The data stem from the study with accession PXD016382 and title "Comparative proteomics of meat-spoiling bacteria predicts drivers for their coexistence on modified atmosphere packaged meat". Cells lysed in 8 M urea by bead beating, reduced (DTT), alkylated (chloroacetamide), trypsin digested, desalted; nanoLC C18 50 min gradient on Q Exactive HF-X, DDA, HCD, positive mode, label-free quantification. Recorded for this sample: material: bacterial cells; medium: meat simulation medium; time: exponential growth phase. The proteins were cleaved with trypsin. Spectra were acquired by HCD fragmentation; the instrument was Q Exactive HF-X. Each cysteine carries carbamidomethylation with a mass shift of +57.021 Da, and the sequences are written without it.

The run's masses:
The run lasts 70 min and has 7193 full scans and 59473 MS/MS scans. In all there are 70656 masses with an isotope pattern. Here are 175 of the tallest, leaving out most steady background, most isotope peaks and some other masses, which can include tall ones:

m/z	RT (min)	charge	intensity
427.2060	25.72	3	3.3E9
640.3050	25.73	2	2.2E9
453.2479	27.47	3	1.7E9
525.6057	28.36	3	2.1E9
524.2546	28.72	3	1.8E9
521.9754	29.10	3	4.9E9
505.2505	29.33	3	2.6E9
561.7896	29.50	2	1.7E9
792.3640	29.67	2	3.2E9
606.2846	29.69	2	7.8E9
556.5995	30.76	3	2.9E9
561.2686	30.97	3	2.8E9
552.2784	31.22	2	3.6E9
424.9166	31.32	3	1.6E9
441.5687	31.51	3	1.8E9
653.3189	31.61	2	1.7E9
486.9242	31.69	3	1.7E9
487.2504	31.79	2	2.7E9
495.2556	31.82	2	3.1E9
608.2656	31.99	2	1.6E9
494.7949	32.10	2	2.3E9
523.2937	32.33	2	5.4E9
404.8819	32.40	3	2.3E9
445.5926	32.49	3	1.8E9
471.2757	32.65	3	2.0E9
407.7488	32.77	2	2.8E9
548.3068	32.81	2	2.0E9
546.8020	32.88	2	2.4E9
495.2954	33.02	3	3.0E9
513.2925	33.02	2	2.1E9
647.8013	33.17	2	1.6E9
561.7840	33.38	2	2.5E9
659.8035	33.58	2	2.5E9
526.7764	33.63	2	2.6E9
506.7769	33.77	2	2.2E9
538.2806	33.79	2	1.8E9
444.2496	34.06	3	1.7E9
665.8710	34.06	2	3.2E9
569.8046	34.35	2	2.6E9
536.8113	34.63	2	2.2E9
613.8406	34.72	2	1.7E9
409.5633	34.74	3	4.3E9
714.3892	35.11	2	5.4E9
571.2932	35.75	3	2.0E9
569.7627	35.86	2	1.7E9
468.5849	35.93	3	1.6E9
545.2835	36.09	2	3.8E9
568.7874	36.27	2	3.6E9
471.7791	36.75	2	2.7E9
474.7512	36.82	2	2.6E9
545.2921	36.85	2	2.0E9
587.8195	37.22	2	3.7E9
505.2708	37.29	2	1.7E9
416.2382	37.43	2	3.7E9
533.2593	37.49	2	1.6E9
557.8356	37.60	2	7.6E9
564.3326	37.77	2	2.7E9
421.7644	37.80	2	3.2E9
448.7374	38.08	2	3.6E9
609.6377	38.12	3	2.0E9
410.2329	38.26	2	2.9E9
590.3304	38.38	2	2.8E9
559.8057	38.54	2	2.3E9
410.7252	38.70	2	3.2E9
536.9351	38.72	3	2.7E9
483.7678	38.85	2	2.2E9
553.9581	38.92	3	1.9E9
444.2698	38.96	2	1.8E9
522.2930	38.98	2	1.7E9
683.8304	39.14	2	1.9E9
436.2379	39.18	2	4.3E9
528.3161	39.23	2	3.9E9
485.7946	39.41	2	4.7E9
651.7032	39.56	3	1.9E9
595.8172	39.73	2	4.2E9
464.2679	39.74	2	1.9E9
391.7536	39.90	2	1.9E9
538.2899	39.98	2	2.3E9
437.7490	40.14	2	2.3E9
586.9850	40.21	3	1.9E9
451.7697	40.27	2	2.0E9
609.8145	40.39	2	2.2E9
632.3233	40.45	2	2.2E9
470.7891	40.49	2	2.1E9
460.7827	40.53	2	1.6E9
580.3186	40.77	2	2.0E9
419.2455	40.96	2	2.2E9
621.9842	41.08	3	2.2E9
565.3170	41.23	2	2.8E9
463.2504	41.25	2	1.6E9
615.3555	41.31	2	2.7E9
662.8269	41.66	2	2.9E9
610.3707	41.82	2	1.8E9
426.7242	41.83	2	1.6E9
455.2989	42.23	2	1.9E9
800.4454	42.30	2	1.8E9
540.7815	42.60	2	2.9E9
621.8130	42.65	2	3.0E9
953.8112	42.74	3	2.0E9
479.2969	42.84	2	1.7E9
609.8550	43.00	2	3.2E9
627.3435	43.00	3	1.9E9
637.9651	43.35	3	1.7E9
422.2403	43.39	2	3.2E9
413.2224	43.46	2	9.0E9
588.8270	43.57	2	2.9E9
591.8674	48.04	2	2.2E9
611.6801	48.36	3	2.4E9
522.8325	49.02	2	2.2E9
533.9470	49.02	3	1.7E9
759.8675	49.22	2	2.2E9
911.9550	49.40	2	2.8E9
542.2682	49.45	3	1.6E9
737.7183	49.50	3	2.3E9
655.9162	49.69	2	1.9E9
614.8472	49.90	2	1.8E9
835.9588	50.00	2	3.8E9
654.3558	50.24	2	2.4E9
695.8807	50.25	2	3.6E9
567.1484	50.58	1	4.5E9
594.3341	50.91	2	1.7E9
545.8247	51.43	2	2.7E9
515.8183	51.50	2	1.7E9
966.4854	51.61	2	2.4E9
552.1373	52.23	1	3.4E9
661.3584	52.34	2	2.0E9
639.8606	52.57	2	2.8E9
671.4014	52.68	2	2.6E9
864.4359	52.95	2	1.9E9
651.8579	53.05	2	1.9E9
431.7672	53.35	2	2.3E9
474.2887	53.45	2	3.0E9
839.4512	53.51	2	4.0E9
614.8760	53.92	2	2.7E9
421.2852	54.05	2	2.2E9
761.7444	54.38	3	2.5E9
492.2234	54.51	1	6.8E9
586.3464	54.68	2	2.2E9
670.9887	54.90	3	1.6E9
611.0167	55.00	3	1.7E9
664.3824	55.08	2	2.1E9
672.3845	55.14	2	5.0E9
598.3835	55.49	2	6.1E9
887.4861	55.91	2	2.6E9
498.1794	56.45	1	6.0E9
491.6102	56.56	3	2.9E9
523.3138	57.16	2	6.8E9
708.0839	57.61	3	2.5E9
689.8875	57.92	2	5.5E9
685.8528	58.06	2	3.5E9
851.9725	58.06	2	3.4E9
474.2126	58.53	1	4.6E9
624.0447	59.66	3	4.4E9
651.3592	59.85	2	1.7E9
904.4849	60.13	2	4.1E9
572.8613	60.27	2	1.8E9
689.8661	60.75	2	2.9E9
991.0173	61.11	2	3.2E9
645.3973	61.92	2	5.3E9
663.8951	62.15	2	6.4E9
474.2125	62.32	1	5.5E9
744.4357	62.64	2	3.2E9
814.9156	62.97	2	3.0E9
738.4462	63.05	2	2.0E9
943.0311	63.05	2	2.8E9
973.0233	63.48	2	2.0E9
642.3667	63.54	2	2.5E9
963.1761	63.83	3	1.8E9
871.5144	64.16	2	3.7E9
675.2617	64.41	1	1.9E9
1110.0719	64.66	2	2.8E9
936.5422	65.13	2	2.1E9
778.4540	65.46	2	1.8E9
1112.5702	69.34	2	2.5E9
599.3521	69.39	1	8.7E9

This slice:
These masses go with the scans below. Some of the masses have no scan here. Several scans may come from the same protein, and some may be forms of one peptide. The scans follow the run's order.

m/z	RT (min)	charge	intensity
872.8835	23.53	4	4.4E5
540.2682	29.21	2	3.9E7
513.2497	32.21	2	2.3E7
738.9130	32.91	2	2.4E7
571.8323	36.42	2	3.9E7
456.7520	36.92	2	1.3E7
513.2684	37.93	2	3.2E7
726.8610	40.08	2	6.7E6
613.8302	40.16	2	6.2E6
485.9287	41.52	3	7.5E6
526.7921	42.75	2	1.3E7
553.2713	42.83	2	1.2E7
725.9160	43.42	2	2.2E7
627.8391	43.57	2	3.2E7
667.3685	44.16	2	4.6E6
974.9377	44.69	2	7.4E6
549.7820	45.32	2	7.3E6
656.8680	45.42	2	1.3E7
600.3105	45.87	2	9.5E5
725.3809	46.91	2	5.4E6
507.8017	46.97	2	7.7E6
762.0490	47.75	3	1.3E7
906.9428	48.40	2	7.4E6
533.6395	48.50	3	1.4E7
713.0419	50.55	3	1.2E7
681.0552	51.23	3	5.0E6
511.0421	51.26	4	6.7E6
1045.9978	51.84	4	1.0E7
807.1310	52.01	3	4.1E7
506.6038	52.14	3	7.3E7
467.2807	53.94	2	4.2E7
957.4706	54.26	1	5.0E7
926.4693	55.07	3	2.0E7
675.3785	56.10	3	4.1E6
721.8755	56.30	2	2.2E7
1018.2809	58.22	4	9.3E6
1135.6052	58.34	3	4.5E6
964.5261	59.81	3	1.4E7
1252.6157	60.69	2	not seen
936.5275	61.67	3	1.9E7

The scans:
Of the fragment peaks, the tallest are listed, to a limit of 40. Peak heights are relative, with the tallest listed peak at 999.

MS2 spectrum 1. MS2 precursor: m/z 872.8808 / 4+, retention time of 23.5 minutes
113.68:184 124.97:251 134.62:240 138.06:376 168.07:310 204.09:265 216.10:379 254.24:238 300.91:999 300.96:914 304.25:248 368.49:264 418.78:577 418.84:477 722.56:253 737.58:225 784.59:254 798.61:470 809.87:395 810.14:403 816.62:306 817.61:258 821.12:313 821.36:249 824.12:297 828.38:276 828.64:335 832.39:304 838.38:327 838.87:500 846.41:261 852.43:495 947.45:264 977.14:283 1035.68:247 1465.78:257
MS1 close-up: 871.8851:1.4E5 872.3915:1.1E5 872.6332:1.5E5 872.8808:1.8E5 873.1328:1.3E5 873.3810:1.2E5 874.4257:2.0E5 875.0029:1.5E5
Peptide call: unknown

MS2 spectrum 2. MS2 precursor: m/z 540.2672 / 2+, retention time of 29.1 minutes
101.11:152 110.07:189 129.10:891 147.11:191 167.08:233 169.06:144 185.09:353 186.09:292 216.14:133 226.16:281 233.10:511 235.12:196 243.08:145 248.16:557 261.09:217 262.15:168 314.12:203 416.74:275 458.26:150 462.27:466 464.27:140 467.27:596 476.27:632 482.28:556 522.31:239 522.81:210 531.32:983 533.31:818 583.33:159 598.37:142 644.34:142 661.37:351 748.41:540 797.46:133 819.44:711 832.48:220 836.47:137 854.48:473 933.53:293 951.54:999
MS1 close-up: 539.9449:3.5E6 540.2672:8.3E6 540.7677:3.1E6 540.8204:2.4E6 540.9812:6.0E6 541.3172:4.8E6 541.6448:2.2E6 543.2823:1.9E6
Peptide call: EMASQASLSR (0.99)
Peak annotations: 533.31 -> y5+ | 819.44 -> y8+ | 748.41 -> y7+ | 233.10 -> a2+ | 462.27 -> y4+ | 661.37 -> y6+ | 261.09 -> b2+ | 314.12 -> b3-H2O+ | 262.15 -> y2+ | 243.08 -> b2-H2O+ | 644.34 -> y6-NH3+

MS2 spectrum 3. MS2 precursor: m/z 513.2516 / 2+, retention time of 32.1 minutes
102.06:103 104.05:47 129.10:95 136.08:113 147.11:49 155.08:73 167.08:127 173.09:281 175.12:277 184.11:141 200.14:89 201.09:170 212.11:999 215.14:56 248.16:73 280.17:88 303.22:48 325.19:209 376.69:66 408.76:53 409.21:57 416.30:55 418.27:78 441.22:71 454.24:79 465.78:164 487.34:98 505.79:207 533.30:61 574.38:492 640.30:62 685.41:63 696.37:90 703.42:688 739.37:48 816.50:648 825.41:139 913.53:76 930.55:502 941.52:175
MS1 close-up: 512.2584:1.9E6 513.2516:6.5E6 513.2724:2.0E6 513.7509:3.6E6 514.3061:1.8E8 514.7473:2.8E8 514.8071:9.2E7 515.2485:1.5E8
Peptide call: AEEYDGLTK (0.99)
Peak annotations: 173.09 -> a2+ | 201.09 -> b2+ | 825.41 -> y7+ | 136.08 -> immonium Y | 102.06 -> immonium E | 129.10 -> y1-H2O+ | 696.37 -> y6+ | 418.27 -> y4+ | 248.16 -> y2+ | 533.30 -> y5+ | 147.11 -> y1+

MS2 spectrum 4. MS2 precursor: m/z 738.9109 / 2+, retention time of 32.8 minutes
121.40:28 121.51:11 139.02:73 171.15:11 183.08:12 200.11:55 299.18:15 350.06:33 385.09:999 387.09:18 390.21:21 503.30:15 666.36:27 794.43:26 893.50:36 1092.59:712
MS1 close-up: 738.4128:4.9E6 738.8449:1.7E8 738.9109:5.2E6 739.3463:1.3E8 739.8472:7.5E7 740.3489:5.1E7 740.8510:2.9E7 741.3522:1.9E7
Peptide call: no peptide assigned

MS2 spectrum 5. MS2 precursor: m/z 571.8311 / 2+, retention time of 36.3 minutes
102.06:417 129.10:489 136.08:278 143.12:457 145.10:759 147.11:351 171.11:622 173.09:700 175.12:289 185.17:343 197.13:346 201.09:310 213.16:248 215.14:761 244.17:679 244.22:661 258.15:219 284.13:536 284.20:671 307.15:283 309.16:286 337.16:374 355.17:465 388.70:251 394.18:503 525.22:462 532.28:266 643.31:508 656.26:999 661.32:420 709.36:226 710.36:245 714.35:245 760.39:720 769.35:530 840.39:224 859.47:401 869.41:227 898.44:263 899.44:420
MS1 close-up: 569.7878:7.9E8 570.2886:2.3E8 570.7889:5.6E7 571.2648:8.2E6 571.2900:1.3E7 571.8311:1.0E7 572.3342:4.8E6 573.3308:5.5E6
Peptide call: AVLVVTSNDPK (0.99)
Peak annotations: 760.39 -> y7+ | 244.17 -> y2+ | 284.20 -> b3+ | 171.11 -> b2+ | 643.31 -> y6-H2O+ | 129.10 -> y1-H2O+ | 143.12 -> a2+ | 661.32 -> y6+ | 859.47 -> y8+ | 147.11 -> y1+
Likely also present: EATAIMMSCK (2+), giving 201.09 -> b2+ | 307.15 -> y2+ | 394.18 -> y3+ | 525.22 -> y4+ | 656.26 -> y5+ | 769.35 -> y6+ | 840.39 -> y7+

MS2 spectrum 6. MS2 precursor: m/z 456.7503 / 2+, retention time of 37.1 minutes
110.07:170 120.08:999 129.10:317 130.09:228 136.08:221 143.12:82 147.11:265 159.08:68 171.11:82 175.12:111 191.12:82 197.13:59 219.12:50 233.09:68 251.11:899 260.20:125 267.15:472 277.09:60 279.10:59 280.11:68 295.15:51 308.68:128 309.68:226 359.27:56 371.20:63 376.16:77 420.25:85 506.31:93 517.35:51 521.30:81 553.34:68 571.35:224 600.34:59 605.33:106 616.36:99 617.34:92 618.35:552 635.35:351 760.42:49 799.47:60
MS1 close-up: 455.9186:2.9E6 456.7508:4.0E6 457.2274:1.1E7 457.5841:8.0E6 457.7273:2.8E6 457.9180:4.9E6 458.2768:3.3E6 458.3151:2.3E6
Peptide call: FFPTTATK (0.99)
Peak annotations: 120.08 -> immonium F | 618.35 -> y6+ | 267.15 -> a2+ | 129.10 -> y1-H2O+ | 147.11 -> y1+ | 130.09 -> y1-NH3+ | 309.68 -> y6++ | 420.25 -> y4+ | 521.30 -> y5+ | 371.20 -> int PTTA | 600.34 -> y6-H2O+ | 295.15 -> b2+

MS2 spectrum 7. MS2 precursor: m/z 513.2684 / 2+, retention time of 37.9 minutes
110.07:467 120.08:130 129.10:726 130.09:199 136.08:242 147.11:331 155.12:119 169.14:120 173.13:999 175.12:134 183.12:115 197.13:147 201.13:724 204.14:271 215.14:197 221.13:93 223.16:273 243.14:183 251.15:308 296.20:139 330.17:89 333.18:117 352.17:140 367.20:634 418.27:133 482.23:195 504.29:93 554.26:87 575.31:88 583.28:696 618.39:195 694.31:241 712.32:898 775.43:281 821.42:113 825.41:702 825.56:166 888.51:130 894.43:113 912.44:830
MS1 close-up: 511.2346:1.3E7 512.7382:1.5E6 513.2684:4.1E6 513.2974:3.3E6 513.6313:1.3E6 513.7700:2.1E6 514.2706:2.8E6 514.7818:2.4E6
Peptide call: LSIETDYGK (0.99)
Peak annotations: 173.13 -> a2+ | 712.32 -> y6+ | 912.44 -> y8+ | 129.10 -> y1-H2O+ | 201.13 -> b2+ | 825.41 -> y7+ | 583.28 -> y5+ | 367.20 -> y3+ | 147.11 -> y1+ | 204.14 -> y2+ | 136.08 -> immonium Y | 694.31 -> y6-H2O+ | 130.09 -> y1-NH3+ | 215.14 -> int IE-CO | 482.23 -> y4+ | 243.14 -> int IE | 296.20 -> b3-H2O+ | 183.12 -> b2-H2O+ | 894.43 -> y8-H2O+ | 330.17 -> int SIE

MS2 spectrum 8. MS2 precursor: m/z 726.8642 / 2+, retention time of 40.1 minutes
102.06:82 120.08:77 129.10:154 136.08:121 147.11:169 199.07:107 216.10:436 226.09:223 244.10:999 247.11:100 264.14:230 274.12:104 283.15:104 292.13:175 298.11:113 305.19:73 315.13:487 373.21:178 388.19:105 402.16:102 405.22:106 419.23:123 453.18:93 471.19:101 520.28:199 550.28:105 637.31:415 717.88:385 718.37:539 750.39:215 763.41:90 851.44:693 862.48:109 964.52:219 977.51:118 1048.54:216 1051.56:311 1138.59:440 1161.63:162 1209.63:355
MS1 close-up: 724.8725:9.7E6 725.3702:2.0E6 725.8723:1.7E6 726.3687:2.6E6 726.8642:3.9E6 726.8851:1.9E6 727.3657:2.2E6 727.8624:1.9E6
Peptide call: NEASSITISMNGTK (0.99)
Peak annotations: 244.10 -> b2+ | 851.44 -> y8+ | 315.13 -> b3+ | 1138.59 -> y11+ | 216.10 -> a2+ | 637.31 -> y6+ | 1209.63 -> y12+ | 1051.56 -> y10+ | 226.09 -> b2-H2O+ | 964.52 -> y9+ | 750.39 -> y7+ | 147.11 -> y1+ | 129.10 -> y1-H2O+ | 419.23 -> y4+ | 298.11 -> b3-NH3+ | 550.28 -> y5+ | 402.16 -> b4+ | 471.19 -> b5-H2O+ | 102.06 -> immonium E | 305.19 -> y3+
Likely also present: QYIADVKDFPEK (2+), giving 292.13 -> b2+ | 373.21 -> y3+ | 405.22 -> b3+ | 520.28 -> y4+ | 763.41 -> y6+ | 862.48 -> y7+ | 977.51 -> y8+ | 1048.54 -> y9+ | 1161.63 -> y10+

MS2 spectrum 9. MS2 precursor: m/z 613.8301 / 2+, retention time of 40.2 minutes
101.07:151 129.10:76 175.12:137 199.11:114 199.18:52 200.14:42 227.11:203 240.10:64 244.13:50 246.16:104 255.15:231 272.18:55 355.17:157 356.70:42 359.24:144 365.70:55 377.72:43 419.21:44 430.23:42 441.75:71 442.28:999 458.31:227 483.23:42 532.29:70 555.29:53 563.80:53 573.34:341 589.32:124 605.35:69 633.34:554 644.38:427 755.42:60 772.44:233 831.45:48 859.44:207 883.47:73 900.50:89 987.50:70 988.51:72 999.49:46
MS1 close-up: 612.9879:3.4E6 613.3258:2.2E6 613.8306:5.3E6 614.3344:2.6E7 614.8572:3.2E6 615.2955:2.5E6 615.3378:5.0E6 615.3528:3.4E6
Peptide call: KYFMSLPANR (0.60)
Peak annotations: 175.12 -> y1+

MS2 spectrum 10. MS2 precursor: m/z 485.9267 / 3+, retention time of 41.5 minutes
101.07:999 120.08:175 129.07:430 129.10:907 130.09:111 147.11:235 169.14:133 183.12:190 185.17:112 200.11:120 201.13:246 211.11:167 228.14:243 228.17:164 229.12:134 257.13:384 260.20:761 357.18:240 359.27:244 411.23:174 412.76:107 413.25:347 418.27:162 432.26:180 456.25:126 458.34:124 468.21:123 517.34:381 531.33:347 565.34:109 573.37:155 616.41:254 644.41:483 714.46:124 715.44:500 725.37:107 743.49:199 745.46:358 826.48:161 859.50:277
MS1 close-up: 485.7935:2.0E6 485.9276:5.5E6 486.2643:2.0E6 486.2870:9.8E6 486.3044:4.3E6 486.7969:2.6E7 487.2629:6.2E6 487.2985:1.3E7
Peptide call: EKMSSLNTFSAIK (0.90)
Peak annotations: 260.20 -> y2+ | 201.13 -> y4-NH3++ | 147.11 -> y1+ | 120.08 -> immonium F | 418.27 -> y4+ | 130.09 -> y1-NH3+ | 565.34 -> y5+

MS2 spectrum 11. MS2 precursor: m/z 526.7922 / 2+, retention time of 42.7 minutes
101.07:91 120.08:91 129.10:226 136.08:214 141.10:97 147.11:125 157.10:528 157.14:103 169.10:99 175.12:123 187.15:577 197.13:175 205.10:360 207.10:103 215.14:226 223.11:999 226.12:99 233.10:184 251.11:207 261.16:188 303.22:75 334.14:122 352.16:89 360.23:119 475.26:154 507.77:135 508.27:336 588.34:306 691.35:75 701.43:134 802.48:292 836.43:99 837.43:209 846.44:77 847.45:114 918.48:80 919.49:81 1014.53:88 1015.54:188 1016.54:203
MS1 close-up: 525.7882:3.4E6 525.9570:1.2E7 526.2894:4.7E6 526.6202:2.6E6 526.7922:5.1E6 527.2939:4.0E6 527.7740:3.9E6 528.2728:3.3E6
Peptide call: SYTILDVNK (0.99)
Peak annotations: 223.11 -> a2+ | 588.34 -> y5+ | 802.48 -> y7+ | 129.10 -> y1-H2O+ | 136.08 -> immonium Y | 251.11 -> b2+ | 261.16 -> y2+ | 233.10 -> b2-H2O+ | 475.26 -> y4+ | 701.43 -> y6+ | 147.11 -> y1+ | 334.14 -> b3-H2O+ | 360.23 -> y3+ | 352.16 -> b3+

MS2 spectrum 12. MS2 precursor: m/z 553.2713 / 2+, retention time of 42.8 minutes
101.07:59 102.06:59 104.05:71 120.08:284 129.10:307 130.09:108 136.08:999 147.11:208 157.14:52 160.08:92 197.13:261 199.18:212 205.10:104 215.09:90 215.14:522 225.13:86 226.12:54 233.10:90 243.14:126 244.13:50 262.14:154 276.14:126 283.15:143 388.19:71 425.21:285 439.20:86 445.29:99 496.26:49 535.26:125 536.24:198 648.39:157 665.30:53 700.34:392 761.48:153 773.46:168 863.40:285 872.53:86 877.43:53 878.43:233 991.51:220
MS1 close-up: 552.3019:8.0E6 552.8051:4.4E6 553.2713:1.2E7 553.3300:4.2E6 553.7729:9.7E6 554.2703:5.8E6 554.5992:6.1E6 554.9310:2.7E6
Peptide call: ELYFQYDK (0.99)
Peak annotations: 136.08 -> immonium Y | 215.14 -> a2+ | 700.34 -> y5+ | 129.10 -> y1-H2O+ | 863.40 -> y6+ | 425.21 -> y3+ | 120.08 -> immonium F | 147.11 -> y1+ | 536.24 -> y4-NH3+ | 262.14 -> y2+ | 276.14 -> int FQ | 243.14 -> b2+ | 535.26 -> b4-H2O+ | 130.09 -> y1-NH3+ | 439.20 -> int YFQ | 225.13 -> b2-H2O+ | 388.19 -> b3-H2O+ | 101.07 -> immonium Q | 102.06 -> a1+ | 244.13 -> y2-H2O+

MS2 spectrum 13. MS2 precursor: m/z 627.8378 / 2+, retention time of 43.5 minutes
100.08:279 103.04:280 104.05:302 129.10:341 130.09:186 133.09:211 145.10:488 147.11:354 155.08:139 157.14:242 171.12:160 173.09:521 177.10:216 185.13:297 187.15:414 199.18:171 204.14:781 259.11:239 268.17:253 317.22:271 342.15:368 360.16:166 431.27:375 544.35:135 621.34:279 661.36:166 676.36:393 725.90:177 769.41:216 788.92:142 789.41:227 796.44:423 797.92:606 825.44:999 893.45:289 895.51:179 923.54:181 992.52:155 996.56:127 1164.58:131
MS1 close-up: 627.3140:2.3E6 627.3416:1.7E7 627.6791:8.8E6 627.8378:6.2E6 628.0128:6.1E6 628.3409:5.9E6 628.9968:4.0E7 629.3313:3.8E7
Peptide call: no reliable match

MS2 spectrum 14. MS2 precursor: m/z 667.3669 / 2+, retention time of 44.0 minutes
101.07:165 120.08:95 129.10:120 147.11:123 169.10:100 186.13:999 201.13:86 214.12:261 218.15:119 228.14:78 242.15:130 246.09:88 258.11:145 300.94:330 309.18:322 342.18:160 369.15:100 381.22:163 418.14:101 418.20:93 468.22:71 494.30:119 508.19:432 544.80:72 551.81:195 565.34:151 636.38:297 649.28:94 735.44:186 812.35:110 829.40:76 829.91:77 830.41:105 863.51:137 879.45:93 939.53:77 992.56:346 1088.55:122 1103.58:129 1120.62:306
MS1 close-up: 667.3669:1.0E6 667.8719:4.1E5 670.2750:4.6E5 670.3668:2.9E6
Peptide call: NVQEQVAALYAK (0.99)
Peak annotations: 186.13 -> a2+ | 992.56 -> y9+ | 1120.62 -> y10+ | 636.38 -> y6+ | 214.12 -> b2+ | 551.81 -> y10-H2O++ | 735.44 -> y7+ | 101.07 -> immonium Q | 381.22 -> y3+ | 342.18 -> b3+ | 565.34 -> y5+ | 258.11 -> int QE | 863.51 -> y8+ | 242.15 -> int VAA | 1103.58 -> y10-NH3+ | 147.11 -> y1+ | 129.10 -> y1-H2O+ | 494.30 -> y4+ | 218.15 -> y2+ | 201.13 -> y2-NH3+ | 228.14 -> int VQ

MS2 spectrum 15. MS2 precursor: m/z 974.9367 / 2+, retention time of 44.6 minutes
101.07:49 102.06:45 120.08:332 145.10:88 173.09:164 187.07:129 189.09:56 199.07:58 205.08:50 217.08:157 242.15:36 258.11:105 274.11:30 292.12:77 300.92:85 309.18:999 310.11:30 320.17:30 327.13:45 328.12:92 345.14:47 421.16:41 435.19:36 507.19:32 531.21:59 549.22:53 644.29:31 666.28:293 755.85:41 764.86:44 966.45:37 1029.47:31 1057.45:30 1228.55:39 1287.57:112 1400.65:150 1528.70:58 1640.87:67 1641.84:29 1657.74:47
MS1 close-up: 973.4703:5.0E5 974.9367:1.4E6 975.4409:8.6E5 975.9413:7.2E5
Peptide call: TAFDETNLHEEIQESEG (0.99)
Peak annotations: 120.08 -> immonium F | 173.09 -> b2+ | 217.08 -> int ES | 1400.65 -> b12+ | 187.07 -> y2-H2O+ | 1287.57 -> b11+ | 258.11 -> int QE | 145.10 -> a2+ | 292.12 -> y3+ | 531.21 -> y5-H2O+ | 1528.70 -> b13+ | 199.07 -> int ES-H2O | 189.09 -> int ES-CO | 549.22 -> y5+ | 205.08 -> y2+ | 101.07 -> immonium Q | 345.14 -> int ETN | 1657.74 -> b14+ | 102.06 -> immonium E | 327.13 -> int ETN-H2O | 764.86 -> b13++ | 421.16 -> y4+ | 755.85 -> b13-H2O++ | 242.15 -> int IQ | 435.19 -> b4+ | 644.29 -> b11++ | 1029.47 -> b9+ | 1057.45 -> y9+ | 274.11 -> y3-H2O+ | 320.17 -> b3+

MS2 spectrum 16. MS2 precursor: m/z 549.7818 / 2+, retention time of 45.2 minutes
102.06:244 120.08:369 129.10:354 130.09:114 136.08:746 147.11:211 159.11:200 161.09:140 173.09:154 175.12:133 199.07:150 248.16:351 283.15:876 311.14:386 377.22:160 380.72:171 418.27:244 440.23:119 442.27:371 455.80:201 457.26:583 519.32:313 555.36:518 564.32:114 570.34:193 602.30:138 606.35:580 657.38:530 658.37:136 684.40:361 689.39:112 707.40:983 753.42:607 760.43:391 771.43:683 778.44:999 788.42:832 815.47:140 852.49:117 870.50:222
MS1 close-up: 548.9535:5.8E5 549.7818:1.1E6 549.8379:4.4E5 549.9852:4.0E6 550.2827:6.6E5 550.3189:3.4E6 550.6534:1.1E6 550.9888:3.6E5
Peptide call: YFMSLPANR (0.99)
Peak annotations: 283.15 -> a2+ | 788.42 -> y7+ | 136.08 -> immonium Y | 457.26 -> y4+ | 657.38 -> y6+ | 311.14 -> b2+ | 120.08 -> immonium F | 570.34 -> y5+ | 175.12 -> y1+ | 440.23 -> y4-NH3+

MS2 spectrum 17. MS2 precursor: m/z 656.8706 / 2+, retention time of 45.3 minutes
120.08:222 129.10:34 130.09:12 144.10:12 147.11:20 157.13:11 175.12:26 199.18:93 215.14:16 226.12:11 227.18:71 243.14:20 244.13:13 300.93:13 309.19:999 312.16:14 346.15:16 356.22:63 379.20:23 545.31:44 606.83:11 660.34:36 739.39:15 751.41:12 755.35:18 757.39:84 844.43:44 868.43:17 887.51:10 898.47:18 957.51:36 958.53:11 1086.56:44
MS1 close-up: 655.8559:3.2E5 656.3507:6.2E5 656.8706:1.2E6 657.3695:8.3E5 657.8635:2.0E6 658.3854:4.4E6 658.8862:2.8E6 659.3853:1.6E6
Peptide call: IIEISPN(+0.98)GVVDR (0.99)
Peak annotations: 199.18 -> a2+ | 757.39 -> y7+ | 227.18 -> b2+ | 356.22 -> b3+ | 1086.56 -> y10+ | 844.43 -> y8+ | 545.31 -> y5+ | 660.34 -> y6+ | 957.51 -> y9+ | 175.12 -> y1+ | 379.20 -> y7++ | 739.39 -> y7-H2O+

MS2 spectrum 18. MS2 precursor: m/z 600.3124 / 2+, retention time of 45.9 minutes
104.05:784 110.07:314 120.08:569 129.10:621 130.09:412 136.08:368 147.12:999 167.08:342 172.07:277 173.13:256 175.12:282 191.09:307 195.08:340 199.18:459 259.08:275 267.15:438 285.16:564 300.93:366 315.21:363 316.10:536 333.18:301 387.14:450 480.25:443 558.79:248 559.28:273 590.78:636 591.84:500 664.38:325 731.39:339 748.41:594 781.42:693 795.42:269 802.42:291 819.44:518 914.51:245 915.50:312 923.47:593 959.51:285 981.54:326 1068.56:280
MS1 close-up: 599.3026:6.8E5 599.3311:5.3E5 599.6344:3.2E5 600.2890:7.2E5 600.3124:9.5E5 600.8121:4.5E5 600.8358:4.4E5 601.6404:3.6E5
Peptide call: MSSLN(+0.98)TFSAIK (0.55)
Peak annotations: 147.12 -> y1+ | 104.05 -> immonium M | 781.42 -> y7+ | 120.08 -> immonium F | 130.09 -> y1-NH3+ | 981.54 -> y9+ | 191.09 -> a2+ | 1068.56 -> y10+

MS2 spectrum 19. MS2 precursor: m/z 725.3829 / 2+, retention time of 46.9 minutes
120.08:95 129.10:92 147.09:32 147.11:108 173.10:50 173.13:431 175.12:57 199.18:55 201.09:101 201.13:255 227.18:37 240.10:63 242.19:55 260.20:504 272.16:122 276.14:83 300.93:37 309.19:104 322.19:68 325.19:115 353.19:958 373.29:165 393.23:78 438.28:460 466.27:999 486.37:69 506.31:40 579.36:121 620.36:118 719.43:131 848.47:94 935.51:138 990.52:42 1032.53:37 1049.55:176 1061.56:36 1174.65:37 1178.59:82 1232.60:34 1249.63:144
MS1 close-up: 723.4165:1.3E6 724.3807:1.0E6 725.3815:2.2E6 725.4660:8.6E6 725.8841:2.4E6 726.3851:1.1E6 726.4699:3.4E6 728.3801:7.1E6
Peptide call: SIAENSEVNLAFR (0.99)
Peak annotations: 173.13 -> a2+ | 201.13 -> b2+ | 1049.55 -> y9+ | 1249.63 -> y11+ | 935.51 -> y8+ | 719.43 -> y6+ | 272.16 -> b3+ | 620.36 -> y5+ | 120.08 -> immonium F | 848.47 -> y7+ | 1178.59 -> y10+ | 393.23 -> y3+ | 322.19 -> y2+ | 175.12 -> y1+ | 506.31 -> y4+ | 1032.53 -> y9-NH3+ | 1232.60 -> y11-NH3+

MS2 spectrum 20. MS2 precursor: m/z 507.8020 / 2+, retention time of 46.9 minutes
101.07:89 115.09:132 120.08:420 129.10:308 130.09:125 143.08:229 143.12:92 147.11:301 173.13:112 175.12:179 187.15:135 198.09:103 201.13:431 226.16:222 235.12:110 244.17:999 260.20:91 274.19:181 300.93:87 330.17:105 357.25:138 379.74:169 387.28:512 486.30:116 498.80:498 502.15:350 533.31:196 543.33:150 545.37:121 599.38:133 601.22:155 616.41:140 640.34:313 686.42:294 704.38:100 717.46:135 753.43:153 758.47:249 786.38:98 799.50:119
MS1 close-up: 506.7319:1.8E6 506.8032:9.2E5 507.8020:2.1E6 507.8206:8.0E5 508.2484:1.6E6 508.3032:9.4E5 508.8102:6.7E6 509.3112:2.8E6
Peptide call: QSLSLEIPK (0.99)
Peak annotations: 244.17 -> y2+ | 498.80 -> prec-H2O++ | 640.34 -> b6-H2O+ | 129.10 -> y1-H2O+ | 147.11 -> y1+ | 686.42 -> y6+ | 226.16 -> y2-H2O+ | 753.43 -> b7-H2O+ | 357.25 -> y3+ | 599.38 -> y5+ | 130.09 -> y1-NH3+ | 799.50 -> y7+ | 486.30 -> y4+ | 330.17 -> int SLE | 198.09 -> b2-H2O+ | 101.07 -> a1+

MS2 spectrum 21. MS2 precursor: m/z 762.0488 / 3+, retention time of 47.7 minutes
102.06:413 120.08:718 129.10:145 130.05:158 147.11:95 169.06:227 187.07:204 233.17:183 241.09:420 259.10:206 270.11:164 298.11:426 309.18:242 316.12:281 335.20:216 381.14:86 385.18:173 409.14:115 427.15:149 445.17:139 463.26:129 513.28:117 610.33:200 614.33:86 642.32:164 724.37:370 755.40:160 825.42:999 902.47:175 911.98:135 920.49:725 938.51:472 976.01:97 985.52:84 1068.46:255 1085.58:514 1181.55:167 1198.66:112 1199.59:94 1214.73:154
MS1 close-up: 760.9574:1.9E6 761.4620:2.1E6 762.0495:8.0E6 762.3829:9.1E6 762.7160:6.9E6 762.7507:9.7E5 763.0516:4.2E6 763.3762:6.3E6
Peptide call: EGEEPTADKEIFITNFQSTK (0.99)
Peak annotations: 825.42 -> y7+ | 920.49 -> y16++ | 120.08 -> immonium F | 1085.58 -> y9+ | 938.51 -> y8+ | 298.11 -> b3-H2O+ | 241.09 -> int EE-H2O | 102.06 -> a1+ | 724.37 -> y6+ | 316.12 -> b3+ | 1068.46 -> b10-H2O+ | 169.06 -> b2-H2O+ | 335.20 -> y3+ | 259.10 -> int EE | 187.07 -> b2+ | 610.33 -> y5+ | 385.18 -> int PTAD | 1181.55 -> b11-H2O+ | 642.32 -> int PTADKE | 427.15 -> b4-H2O+ | 129.10 -> y1-H2O+ | 445.17 -> b4+ | 911.98 -> y16-NH3++ | 463.26 -> y4+ | 513.28 -> int PTADK | 1198.66 -> y10+ | 976.01 -> y17-H2O++ | 147.11 -> y1+

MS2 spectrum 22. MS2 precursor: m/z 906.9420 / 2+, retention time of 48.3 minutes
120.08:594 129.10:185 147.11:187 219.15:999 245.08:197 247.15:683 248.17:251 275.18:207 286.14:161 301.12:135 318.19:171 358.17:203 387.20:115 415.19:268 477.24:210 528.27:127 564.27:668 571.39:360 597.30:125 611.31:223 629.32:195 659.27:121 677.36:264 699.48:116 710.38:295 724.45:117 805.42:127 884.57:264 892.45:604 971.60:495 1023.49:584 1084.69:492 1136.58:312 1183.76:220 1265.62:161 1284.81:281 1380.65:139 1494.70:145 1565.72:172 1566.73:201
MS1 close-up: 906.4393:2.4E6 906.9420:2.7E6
Peptide call: FVANDELMSQISSDQK isolated at M+1 (0.99)
Peak annotations: 219.15 -> a2+ | 247.15 -> b2+ | 564.27 -> y5+ | 892.45 -> y8+ | 120.08 -> immonium F | 1023.49 -> y9+ | 1136.58 -> y10+ | 677.36 -> y6+ | 477.24 -> y4+ | 275.18 -> y2+ | 358.17 -> int DEL | 1566.73 -> y14+ M+1 | 245.08 -> int DE | 147.11 -> y1+ | 129.10 -> y1-H2O+ | 1565.72 -> y14+ | 318.19 -> b3+ | 1265.62 -> y11+ | 1494.70 -> y13+ | 1380.65 -> y12+ | 301.12 -> int AND | 805.42 -> y7+ | 659.27 -> b6-NH3+

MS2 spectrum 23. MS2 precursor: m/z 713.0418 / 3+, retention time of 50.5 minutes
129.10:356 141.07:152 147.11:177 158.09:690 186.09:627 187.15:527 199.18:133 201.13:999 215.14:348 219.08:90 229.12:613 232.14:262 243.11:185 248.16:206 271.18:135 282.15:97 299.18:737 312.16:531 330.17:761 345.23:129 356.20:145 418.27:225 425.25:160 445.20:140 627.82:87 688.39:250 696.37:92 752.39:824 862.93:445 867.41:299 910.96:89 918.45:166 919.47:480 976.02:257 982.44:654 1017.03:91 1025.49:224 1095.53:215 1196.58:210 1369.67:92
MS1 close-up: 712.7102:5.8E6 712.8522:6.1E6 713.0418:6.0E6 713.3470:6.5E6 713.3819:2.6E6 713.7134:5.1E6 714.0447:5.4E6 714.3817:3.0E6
Peptide call: NALINQLDTKAEEYDGLTK isolated at M+1 (0.99)
Peak annotations: 201.13 -> y4-NH3++ | 330.17 -> int LDT | 299.18 -> b3+ | 158.09 -> a2+ | 186.09 -> b2+ | 229.12 -> int LD | 312.16 -> int LDT-H2O | 187.15 -> int LT-CO | 919.47 -> y16++ | 862.93 -> y15++ | 129.10 -> y1-H2O+ | 215.14 -> int LT | 976.02 -> y17++ | 418.27 -> y4+ | 1025.49 -> y9+ | 248.16 -> y2+ | 243.11 -> int NQ | 147.11 -> y1+ | 356.20 -> int INQ | 271.18 -> a3+ | 282.15 -> b3-NH3+ | 1369.67 -> y12+ | 696.37 -> y6+ | 910.96 -> y16-NH3++ | 627.82 -> y11++

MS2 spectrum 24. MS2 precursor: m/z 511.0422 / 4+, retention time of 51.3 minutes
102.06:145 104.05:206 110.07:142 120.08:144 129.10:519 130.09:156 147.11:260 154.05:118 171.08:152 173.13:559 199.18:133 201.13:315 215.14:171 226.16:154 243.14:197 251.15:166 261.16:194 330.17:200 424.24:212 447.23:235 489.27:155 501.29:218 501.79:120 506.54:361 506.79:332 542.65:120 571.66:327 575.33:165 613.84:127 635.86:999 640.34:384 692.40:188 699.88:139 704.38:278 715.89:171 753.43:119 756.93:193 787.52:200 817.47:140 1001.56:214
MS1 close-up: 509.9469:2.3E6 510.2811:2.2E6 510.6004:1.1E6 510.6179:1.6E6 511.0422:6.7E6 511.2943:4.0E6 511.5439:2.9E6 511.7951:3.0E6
Peptide call: QSLSLEIPKDLLEKGENK (0.99)
Peak annotations: 635.86 -> y11++ | 173.13 -> int SL-CO | 129.10 -> y1-H2O+ | 640.34 -> b6-H2O+ | 506.54 -> prec-H2O++++ | 506.79 -> prec-NH3++++ | 571.66 -> y15+++ | 201.13 -> int SL | 147.11 -> y1+ | 447.23 -> y4+ | 424.24 -> y11+++ | 330.17 -> int SLE | 243.14 -> int LE | 261.16 -> y2+ | 756.93 -> y13++ | 692.40 -> y12++ | 215.14 -> int LE-CO | 575.33 -> y5+ | 130.09 -> y1-NH3+ | 226.16 -> int PK | 102.06 -> immonium E | 817.47 -> b15-H2O++ | 542.65 -> y14+++ | 753.43 -> b7-H2O+

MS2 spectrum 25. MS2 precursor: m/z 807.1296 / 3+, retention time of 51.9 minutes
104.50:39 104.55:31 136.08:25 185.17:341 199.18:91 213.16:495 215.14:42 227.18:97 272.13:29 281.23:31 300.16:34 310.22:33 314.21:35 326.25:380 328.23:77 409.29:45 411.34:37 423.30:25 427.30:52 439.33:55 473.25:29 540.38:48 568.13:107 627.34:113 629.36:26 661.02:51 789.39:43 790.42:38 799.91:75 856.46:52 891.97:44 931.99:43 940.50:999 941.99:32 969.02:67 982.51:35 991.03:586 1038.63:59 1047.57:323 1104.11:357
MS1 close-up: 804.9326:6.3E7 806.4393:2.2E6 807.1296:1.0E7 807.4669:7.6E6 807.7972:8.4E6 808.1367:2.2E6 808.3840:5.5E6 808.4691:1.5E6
Peptide call: VILITPALSNQALQQAERPNSR (0.90)
Peak annotations: 940.50 -> y17++ | 991.03 -> y18++ | 213.16 -> b2+ | 326.25 -> b3+ | 1104.11 -> y20++ | 185.17 -> a2+ | 1047.57 -> y19++ | 227.18 -> int IL | 199.18 -> int IL-CO | 328.23 -> int LIT | 799.91 -> y14++ | 439.33 -> b4+ | 856.46 -> y15++ | 540.38 -> b5+ | 891.97 -> y16++ | 931.99 -> y17-NH3++ | 215.14 -> int IT | 411.34 -> a4+ | 982.51 -> y18-NH3++ | 310.22 -> int LIT-H2O | 473.25 -> y4+ | 629.36 -> y5+

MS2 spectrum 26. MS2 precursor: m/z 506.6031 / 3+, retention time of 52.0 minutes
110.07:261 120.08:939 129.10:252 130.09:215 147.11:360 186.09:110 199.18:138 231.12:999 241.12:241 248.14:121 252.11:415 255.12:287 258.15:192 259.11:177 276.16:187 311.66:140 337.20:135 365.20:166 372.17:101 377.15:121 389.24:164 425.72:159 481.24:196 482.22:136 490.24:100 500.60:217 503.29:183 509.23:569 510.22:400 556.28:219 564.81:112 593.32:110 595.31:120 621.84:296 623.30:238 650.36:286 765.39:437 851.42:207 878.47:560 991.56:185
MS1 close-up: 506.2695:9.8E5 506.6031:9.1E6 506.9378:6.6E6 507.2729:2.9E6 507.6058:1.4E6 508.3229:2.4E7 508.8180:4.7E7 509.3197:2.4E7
Peptide call: QFGGHILDFNLEK (0.99)
Peak annotations: 120.08 -> immonium F | 509.23 -> b5-H2O+ | 878.47 -> y7+ | 765.39 -> y6+ | 252.11 -> int GGH | 510.22 -> b5-NH3+ | 147.11 -> y1+ | 621.84 -> y11++ | 255.12 -> b5-H2O++ | 650.36 -> y5+ | 110.07 -> immonium H | 129.10 -> y1-H2O+ | 623.30 -> b6-NH3+ | 556.28 -> b10-H2O++ | 500.60 -> prec-H2O+++ | 130.09 -> y1-NH3+ | 851.42 -> b8-NH3+ | 258.15 -> y2-H2O+ | 276.16 -> y2+ | 991.56 -> y8+ | 503.29 -> y4+ | 259.11 -> b2-NH3+ | 365.20 -> int GGHI | 389.24 -> y3+ | 425.72 -> b8-H2O++ | 311.66 -> b6-H2O++ | 248.14 -> a2+ | 377.15 -> int DFN | 564.81 -> y9++ | 372.17 -> b4-H2O+ | 490.24 -> int LDFN

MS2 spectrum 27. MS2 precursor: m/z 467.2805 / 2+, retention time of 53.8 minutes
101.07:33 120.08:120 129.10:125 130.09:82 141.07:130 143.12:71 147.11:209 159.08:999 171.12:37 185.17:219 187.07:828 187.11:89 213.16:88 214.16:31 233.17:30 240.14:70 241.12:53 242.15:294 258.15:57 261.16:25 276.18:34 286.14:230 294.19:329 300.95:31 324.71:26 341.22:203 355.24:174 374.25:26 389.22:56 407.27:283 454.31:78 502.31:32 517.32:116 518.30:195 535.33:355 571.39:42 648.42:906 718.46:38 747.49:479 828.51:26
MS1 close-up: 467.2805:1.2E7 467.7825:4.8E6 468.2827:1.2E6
Peptide call: DAVIQLFK (0.99)
Peak annotations: 159.08 -> a2+ | 648.42 -> y5+ | 187.07 -> b2+ | 747.49 -> y6+ | 535.33 -> y4+ | 294.19 -> y2+ | 242.15 -> int IQ | 407.27 -> y3+ | 286.14 -> b3+ | 185.17 -> int VI-CO | 147.11 -> y1+ | 341.22 -> int VIQ | 518.30 -> y4-NH3+ | 355.24 -> int IQL | 129.10 -> y1-H2O+ | 120.08 -> immonium F | 517.32 -> y4-H2O+ | 213.16 -> int VI | 130.09 -> y1-NH3+ | 454.31 -> int VIQL | 143.12 -> int AV-CO | 258.15 -> a3+ | 389.22 -> int QLF | 171.12 -> int AV | 276.18 -> y2-H2O+ | 101.07 -> immonium Q | 502.31 -> int IQLF | 214.16 -> int IQ-CO | 233.17 -> int LF-CO | 324.71 -> y5++ | 374.25 -> y6++ | 261.16 -> int LF

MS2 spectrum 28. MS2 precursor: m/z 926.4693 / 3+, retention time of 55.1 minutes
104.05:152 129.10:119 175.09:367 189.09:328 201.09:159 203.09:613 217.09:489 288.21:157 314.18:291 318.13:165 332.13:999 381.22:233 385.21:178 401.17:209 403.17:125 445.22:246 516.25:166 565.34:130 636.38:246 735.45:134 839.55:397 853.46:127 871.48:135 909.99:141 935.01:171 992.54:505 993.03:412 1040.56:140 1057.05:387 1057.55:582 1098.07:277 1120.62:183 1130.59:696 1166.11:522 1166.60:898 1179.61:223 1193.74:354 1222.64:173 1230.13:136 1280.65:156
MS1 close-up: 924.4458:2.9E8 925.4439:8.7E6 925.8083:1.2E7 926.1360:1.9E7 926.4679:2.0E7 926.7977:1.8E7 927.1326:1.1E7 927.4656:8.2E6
Peptide call: SETTYDNFLEDKNVQEQVAALYAK isolated at M+1 (0.90)
Peak annotations: 217.09 -> b2+ | 189.09 -> a2+ | 1098.07 -> y19++ | 636.38 -> y6+ | 381.22 -> y3+ | 1179.61 -> y20++ | 401.17 -> b4-H2O+ | 1120.62 -> y10+ | 318.13 -> b3+ | 1280.65 -> y22++ | 909.99 -> y16++ | 1040.56 -> y18++ | 1230.13 -> y21++ | 735.45 -> y7+ | 565.34 -> y5+ | 853.46 -> y15++ | 129.10 -> y1-H2O+

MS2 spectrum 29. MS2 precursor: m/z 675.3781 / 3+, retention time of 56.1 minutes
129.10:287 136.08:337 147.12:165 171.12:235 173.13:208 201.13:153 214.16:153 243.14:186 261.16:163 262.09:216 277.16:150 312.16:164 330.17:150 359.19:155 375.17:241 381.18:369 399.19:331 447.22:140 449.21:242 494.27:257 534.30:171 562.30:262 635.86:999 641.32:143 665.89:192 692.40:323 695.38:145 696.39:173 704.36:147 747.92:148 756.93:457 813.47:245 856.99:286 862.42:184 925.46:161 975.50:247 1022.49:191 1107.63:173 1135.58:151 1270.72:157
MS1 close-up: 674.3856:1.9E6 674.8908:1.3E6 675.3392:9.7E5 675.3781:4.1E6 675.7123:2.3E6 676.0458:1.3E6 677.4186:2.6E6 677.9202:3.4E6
Relative to scan 24, the neutral mass is about 17.03 Da lighter. The peaks in common include that scan's y1+, y2+, y4+, y11++, y12++ and y13++.
Peptide call: (-17.03)-QSLSLEIPKDLLEKGENK (0.99)
Peak annotations: 635.86 -> y11++ | 756.93 -> y13++ | 381.18 -> b4-H2O+ | 399.19 -> b4+ | 692.40 -> y12++ | 129.10 -> y1-H2O+ | 856.99 -> y15++ | 494.27 -> b5-H2O+ | 813.47 -> y14++ | 173.13 -> int SL-CO | 243.14 -> int LE | 147.12 -> y1+ | 312.16 -> b3+ | 261.16 -> y2+ | 1270.72 -> y11+ | 201.13 -> int SL | 330.17 -> int SLE | 747.92 -> y13-H2O++ | 704.36 -> y6+ | 641.32 -> b6+ | 447.22 -> y4+

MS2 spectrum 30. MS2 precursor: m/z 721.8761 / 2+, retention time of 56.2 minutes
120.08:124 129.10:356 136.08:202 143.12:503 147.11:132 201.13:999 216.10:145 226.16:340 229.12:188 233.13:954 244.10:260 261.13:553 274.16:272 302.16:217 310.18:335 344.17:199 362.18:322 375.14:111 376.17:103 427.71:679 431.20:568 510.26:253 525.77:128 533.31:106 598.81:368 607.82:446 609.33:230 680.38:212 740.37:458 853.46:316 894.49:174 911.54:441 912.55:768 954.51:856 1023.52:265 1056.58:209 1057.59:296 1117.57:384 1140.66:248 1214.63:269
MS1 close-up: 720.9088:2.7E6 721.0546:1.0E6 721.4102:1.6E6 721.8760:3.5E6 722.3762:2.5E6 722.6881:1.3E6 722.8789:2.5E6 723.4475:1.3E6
Peptide call: DLPYTIMVAEYK (0.99)
Peak annotations: 201.13 -> a2+ | 233.13 -> int PY-CO | 954.51 -> y8+ | 431.20 -> int MVAE | 261.13 -> int PY | 740.37 -> y6+ | 607.82 -> y10++ | 1117.57 -> y9+ | 598.81 -> y10-H2O++ | 129.10 -> y1-H2O+ | 310.18 -> y2+ | 362.18 -> y6-NH3++ | 853.46 -> y7+ | 1214.63 -> y10+ | 510.26 -> y4+ | 609.33 -> y5+ | 302.16 -> int MVA | 136.08 -> immonium Y | 229.12 -> b2+ | 147.11 -> y1+

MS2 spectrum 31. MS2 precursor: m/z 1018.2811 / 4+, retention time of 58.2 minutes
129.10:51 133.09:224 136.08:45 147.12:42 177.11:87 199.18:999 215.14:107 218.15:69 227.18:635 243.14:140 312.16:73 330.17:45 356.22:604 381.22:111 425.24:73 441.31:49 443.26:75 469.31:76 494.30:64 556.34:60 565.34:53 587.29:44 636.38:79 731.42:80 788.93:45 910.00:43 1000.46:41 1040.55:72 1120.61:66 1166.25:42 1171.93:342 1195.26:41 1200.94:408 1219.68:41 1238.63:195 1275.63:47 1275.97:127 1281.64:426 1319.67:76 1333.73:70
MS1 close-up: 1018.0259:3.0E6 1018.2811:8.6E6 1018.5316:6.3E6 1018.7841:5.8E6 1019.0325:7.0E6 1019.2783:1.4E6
Peptide call: IIEISPNGVVDRSETTYDNFLEDKNVQEQVAALYAK isolated at M+1 (0.70) / IIEISPN(+0.98)GVVDRSETTYDNFLEDKNVQEQVAALYAK (0.20)
A deamidated peptide is hard to tell from a heavier isotope of the unmodified one.
Peak annotations (best match): 199.18 -> a2+ | 227.18 -> b2+ | 356.22 -> b3+ | 1281.64 -> y34+++ | 1200.94 -> y32+++ | 1171.93 -> y31+++ | 1238.63 -> y33+++ | 243.14 -> int IE | 381.22 -> y3+ | 215.14 -> int IE-CO | 731.42 -> y13++ | 636.38 -> y6+ | 469.31 -> b4+ | 443.26 -> int IEIS | 312.16 -> int EIS-H2O | 1040.55 -> y18++ | 1333.73 -> y12+ | 218.15 -> y2+ | 1120.61 -> y10+ | 494.30 -> y4+ | 556.34 -> b5+ | 565.34 -> y5+ | 129.10 -> y1-H2O+ | 441.31 -> a4+ | 136.08 -> immonium Y | 788.93 -> y14++ | 330.17 -> int EIS | 910.00 -> y16++ | 147.12 -> y1+ | 1219.68 -> y11+

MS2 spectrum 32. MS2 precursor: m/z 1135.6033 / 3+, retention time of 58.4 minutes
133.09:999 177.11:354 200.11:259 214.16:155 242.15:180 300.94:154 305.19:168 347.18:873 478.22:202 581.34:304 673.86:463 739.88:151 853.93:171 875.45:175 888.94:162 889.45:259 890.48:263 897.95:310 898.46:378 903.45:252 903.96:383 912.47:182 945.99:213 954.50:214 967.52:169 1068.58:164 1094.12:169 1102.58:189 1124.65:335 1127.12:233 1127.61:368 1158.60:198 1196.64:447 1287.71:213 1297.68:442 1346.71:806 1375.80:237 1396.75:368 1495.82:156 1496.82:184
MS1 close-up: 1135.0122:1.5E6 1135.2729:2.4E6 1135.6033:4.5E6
Peptide call: QIGTGQLIHSPYNEGAGALVVTGATSEAVYLASK isolated at M+2 (0.80) / QIGTGQLIHSPYN(+0.98)EGAGALVVTGATSEAVYLASK isolated at M+1 (0.05)
A deamidated peptide is hard to tell from a heavier isotope of the unmodified one.
Peak annotations (best match): 1196.64 -> y12+ | 1297.68 -> y13+ | 898.46 -> b18++ M+1 | 1396.75 -> y14+ | 897.95 -> b18++ | 581.34 -> y5+ | 200.11 -> int AGA | 954.50 -> b19++ | 945.99 -> b19-NH3++ | 1496.82 -> y15+ M+1 | 242.15 -> b2+ | 853.93 -> b17-NH3++ | 967.52 -> y9+ | 305.19 -> y3+ | 1068.58 -> y10+ | 888.94 -> b18-H2O++ | 1495.82 -> y15+ | 214.16 -> a2+

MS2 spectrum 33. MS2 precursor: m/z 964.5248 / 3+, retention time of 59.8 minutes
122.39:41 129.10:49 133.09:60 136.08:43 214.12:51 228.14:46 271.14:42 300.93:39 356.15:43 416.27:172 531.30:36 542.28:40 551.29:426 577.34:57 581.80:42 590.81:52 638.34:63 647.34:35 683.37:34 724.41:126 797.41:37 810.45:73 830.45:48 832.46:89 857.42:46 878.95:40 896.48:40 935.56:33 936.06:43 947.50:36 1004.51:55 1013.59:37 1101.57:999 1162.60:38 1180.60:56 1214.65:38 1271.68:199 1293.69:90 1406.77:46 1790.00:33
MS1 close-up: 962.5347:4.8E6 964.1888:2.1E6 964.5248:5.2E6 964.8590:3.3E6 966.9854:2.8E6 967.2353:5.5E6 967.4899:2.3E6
Peptide call: KLATYFPEETILNVGIPGDTTVDGIAR isolated at M+1 (0.99)
Peak annotations: 1101.57 -> y11+ | 551.29 -> y11++ | 1271.68 -> y13+ | 416.27 -> y4+ | 724.41 -> b6+ | 1293.69 -> b11+ | 832.46 -> y8+ | 810.45 -> b14++ | 638.34 -> b11-H2O++ | 577.34 -> b5+ | 1180.60 -> b10+ | 1004.51 -> y10+ | 590.81 -> b10++ | 214.12 -> int NV | 830.45 -> b15-NH3++ | 1406.77 -> b12+ | 228.14 -> int LN | 356.15 -> int PEE | 136.08 -> immonium Y | 271.14 -> int NVG | 581.80 -> b10-H2O++ | 542.28 -> y11-H2O++ | 1162.60 -> b10-H2O+ | 1214.65 -> y12+ | 947.50 -> y9+ | 531.30 -> y5+ | 647.34 -> b11++ | 683.37 -> int PEETIL | 1790.00 -> b16+

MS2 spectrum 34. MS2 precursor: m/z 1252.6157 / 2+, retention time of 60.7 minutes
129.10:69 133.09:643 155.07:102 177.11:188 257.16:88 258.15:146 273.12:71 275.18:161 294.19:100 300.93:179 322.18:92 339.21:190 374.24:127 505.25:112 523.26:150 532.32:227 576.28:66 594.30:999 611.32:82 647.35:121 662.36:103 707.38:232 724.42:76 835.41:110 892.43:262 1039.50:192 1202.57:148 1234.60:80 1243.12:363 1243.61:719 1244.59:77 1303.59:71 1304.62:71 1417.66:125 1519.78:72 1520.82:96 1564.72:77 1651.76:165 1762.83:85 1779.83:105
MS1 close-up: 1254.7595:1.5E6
Peptide call: QPISNAIQSFNTYFGGMDSAVQK isolated at M+1 (0.99)
Peak annotations: 594.30 -> b6-NH3+ | 1243.61 -> prec-NH3++ | 1243.12 -> prec-H2O++ | 892.43 -> y9+ | 707.38 -> b7-NH3+ | 532.32 -> y5+ | 1039.50 -> y10+ | 339.21 -> b3+ | 1651.76 -> y15+ | 275.18 -> y2+ | 523.26 -> b5-NH3+ | 1202.57 -> y11+ | 258.15 -> y2-NH3+ | 374.24 -> y3+ | 1417.66 -> y13+ | 647.35 -> y6+ | 835.41 -> y8+ | 1779.83 -> y16+ | 322.18 -> b3-NH3+ | 257.16 -> y2-H2O+ | 611.32 -> b6+ | 1564.72 -> y14+ | 273.12 -> int SNA | 129.10 -> y1-H2O+

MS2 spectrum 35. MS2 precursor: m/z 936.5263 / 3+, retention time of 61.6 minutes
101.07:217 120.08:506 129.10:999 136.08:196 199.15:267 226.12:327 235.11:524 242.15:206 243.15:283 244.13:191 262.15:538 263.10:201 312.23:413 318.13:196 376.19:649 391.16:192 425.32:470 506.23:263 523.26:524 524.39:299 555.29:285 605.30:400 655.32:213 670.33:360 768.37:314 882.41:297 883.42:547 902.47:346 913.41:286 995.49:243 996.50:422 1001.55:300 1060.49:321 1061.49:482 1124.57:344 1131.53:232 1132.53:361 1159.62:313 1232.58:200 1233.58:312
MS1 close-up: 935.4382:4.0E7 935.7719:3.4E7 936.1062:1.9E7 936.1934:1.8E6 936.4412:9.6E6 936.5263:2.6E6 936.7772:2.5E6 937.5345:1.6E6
Peptide call: VVILVPDKANEVELQSAVYALSGYTK isolated at M+1 (0.85)
Peak annotations: 129.10 -> y1-H2O+ | 425.32 -> b4+ | 312.23 -> b3+ | 902.47 -> y8+ | 1159.62 -> y11+ | 1001.55 -> y9+ | 524.39 -> b5+ | 555.29 -> y5+ | 199.15 -> b2+ | 101.07 -> immonium Q | 655.32 -> int PDKANE | 136.08 -> immonium Y

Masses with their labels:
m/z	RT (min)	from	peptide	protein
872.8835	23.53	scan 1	no label	-
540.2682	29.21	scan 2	EMASQASLSR	Cellulose synthase (A0A7Z8CZB3)
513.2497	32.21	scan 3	AEEYDGLTK	GntR family transcriptional regulator (A0AAW8R8F4)
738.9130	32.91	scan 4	no label	-
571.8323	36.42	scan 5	AVLVVTSNDPK	Cellulose synthase (A0A7Z8CZB3)
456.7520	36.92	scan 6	FFPTTATK	Cellulose synthase (A0A7Z8CZB3)
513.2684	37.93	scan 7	LSIETDYGK	Cellulose synthase (A0A7Z8CZB3)
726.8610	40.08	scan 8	NEASSITISMNGTK	Cellulose synthase (A0A7Z8CZB3)
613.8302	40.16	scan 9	KYFMSLPANR (uncertain)	Cellulose synthase (A0A7Z8CZB3), if the peptide is right
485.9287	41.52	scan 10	EKMSSLNTFSAIK	budA
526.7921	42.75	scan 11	SYTILDVNK	GntR family transcriptional regulator (A0AAW8R8F4)
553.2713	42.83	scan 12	ELYFQYDK	Cellulose synthase (A0A7Z8CZB3)
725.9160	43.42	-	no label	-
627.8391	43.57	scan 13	no label	-
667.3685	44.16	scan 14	NVQEQVAALYAK	ABC-F family ATPase (A0A2R7ZUQ6)
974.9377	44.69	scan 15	TAFDETNLHEEIQESEG	budA
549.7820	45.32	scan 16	YFMSLPANR	Cellulose synthase (A0A7Z8CZB3)
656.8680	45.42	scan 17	IIEISPN(+0.98)GVVDR	ABC-F family ATPase (A0A2R7ZUQ6)
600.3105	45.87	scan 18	MSSLN(+0.98)TFSAIK (uncertain)	budA, if the peptide is right
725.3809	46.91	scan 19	SIAENSEVNLAFR	Cellulose synthase (A0A7Z8CZB3)
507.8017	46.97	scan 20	QSLSLEIPK	Cellulose synthase (A0A7Z8CZB3)
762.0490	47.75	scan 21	EGEEPTADKEIFITNFQSTK	Cellulose synthase (A0A7Z8CZB3)
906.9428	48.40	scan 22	FVANDELMSQISSDQK isolated at M+1	Cellulose synthase (A0A7Z8CZB3)
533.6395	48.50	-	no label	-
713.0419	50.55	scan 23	NALINQLDTKAEEYDGLTK isolated at M+1	GntR family transcriptional regulator (A0AAW8R8F4)
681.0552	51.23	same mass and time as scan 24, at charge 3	QSLSLEIPKDLLEKGENK	Cellulose synthase (A0A7Z8CZB3)
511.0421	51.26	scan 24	QSLSLEIPKDLLEKGENK	Cellulose synthase (A0A7Z8CZB3)
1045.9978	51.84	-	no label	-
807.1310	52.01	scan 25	VILITPALSNQALQQAERPNSR	GDSL-type esterase/lipase family protein (A0AAW8R5R3)
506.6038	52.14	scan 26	QFGGHILDFNLEK	budA
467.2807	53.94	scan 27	DAVIQLFK	Cellulose synthase (A0A7Z8CZB3)
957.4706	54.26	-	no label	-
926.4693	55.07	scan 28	SETTYDNFLEDKNVQEQVAALYAK isolated at M+1	ABC-F family ATPase (A0A2R7ZUQ6)
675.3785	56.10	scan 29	(-17.03)-QSLSLEIPKDLLEKGENK	Cellulose synthase (A0A7Z8CZB3)
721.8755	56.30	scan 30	DLPYTIMVAEYK	Cellulose synthase (A0A7Z8CZB3)
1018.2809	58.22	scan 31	IIEISPNGVVDRSETTYDNFLEDKNVQEQVAALYAK isolated at M+1 (uncertain)	ABC-F family ATPase (A0A2R7ZUQ6)
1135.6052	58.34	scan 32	QIGTGQLIHSPYNEGAGALVVTGATSEAVYLASK isolated at M+2 (uncertain)	Cellulose synthase (A0A7Z8CZB3)
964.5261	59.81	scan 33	KLATYFPEETILNVGIPGDTTVDGIAR isolated at M+1	GDSL-type esterase/lipase family protein (A0AAW8R5R3)
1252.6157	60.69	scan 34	QPISNAIQSFNTYFGGMDSAVQK isolated at M+1	Cellulose synthase (A0A7Z8CZB3)
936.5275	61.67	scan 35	VVILVPDKANEVELQSAVYALSGYTK isolated at M+1	Cellulose synthase (A0A7Z8CZB3)

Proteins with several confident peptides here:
- Scans 2, 5, 6, 7, 8, 12, 16, 19, 20, 21, 22, 24, 27, 29, 30, 32, 34 and 35: 17 peptides of Cellulose synthase (CKN69_04575, A0A7Z8CZB3). These scans cover residues 25-44, 83-96, 110-127, 168-190, 192-217, 238-249, 267-274, 279-289, 297-312, 350-371, 518-525, 551-558 and 569-621 of its 697 residues. Scan 9 may belong here too.
- Scans 3, 11 and 23: 3 peptides of GntR family transcriptional regulator (MX635_02925, A0AAW8R8F4). These scans cover residues 69-87 and 228-236 of its 238 residues.
- Scans 10, 15 and 26: 3 peptides of Alpha-acetolactate decarboxylase (budA, A0A7Z8CWG5). These scans cover residues 104-116, 185-197 and 222-238 of its 238 residues. Scan 18 may belong here too.
- Scans 14, 17, 28 and 31: 4 peptides of ABC-F family ATPase (CKN69_04110, A0A2R7ZUQ6). These scans cover residues 507-542 of its 542 residues.
- Scans 25 and 33: 2 peptides of GDSL-type esterase/lipase family protein (MX635_00835, A0AAW8R5R3). These scans cover residues 27-53 and 102-123 of its 184 residues.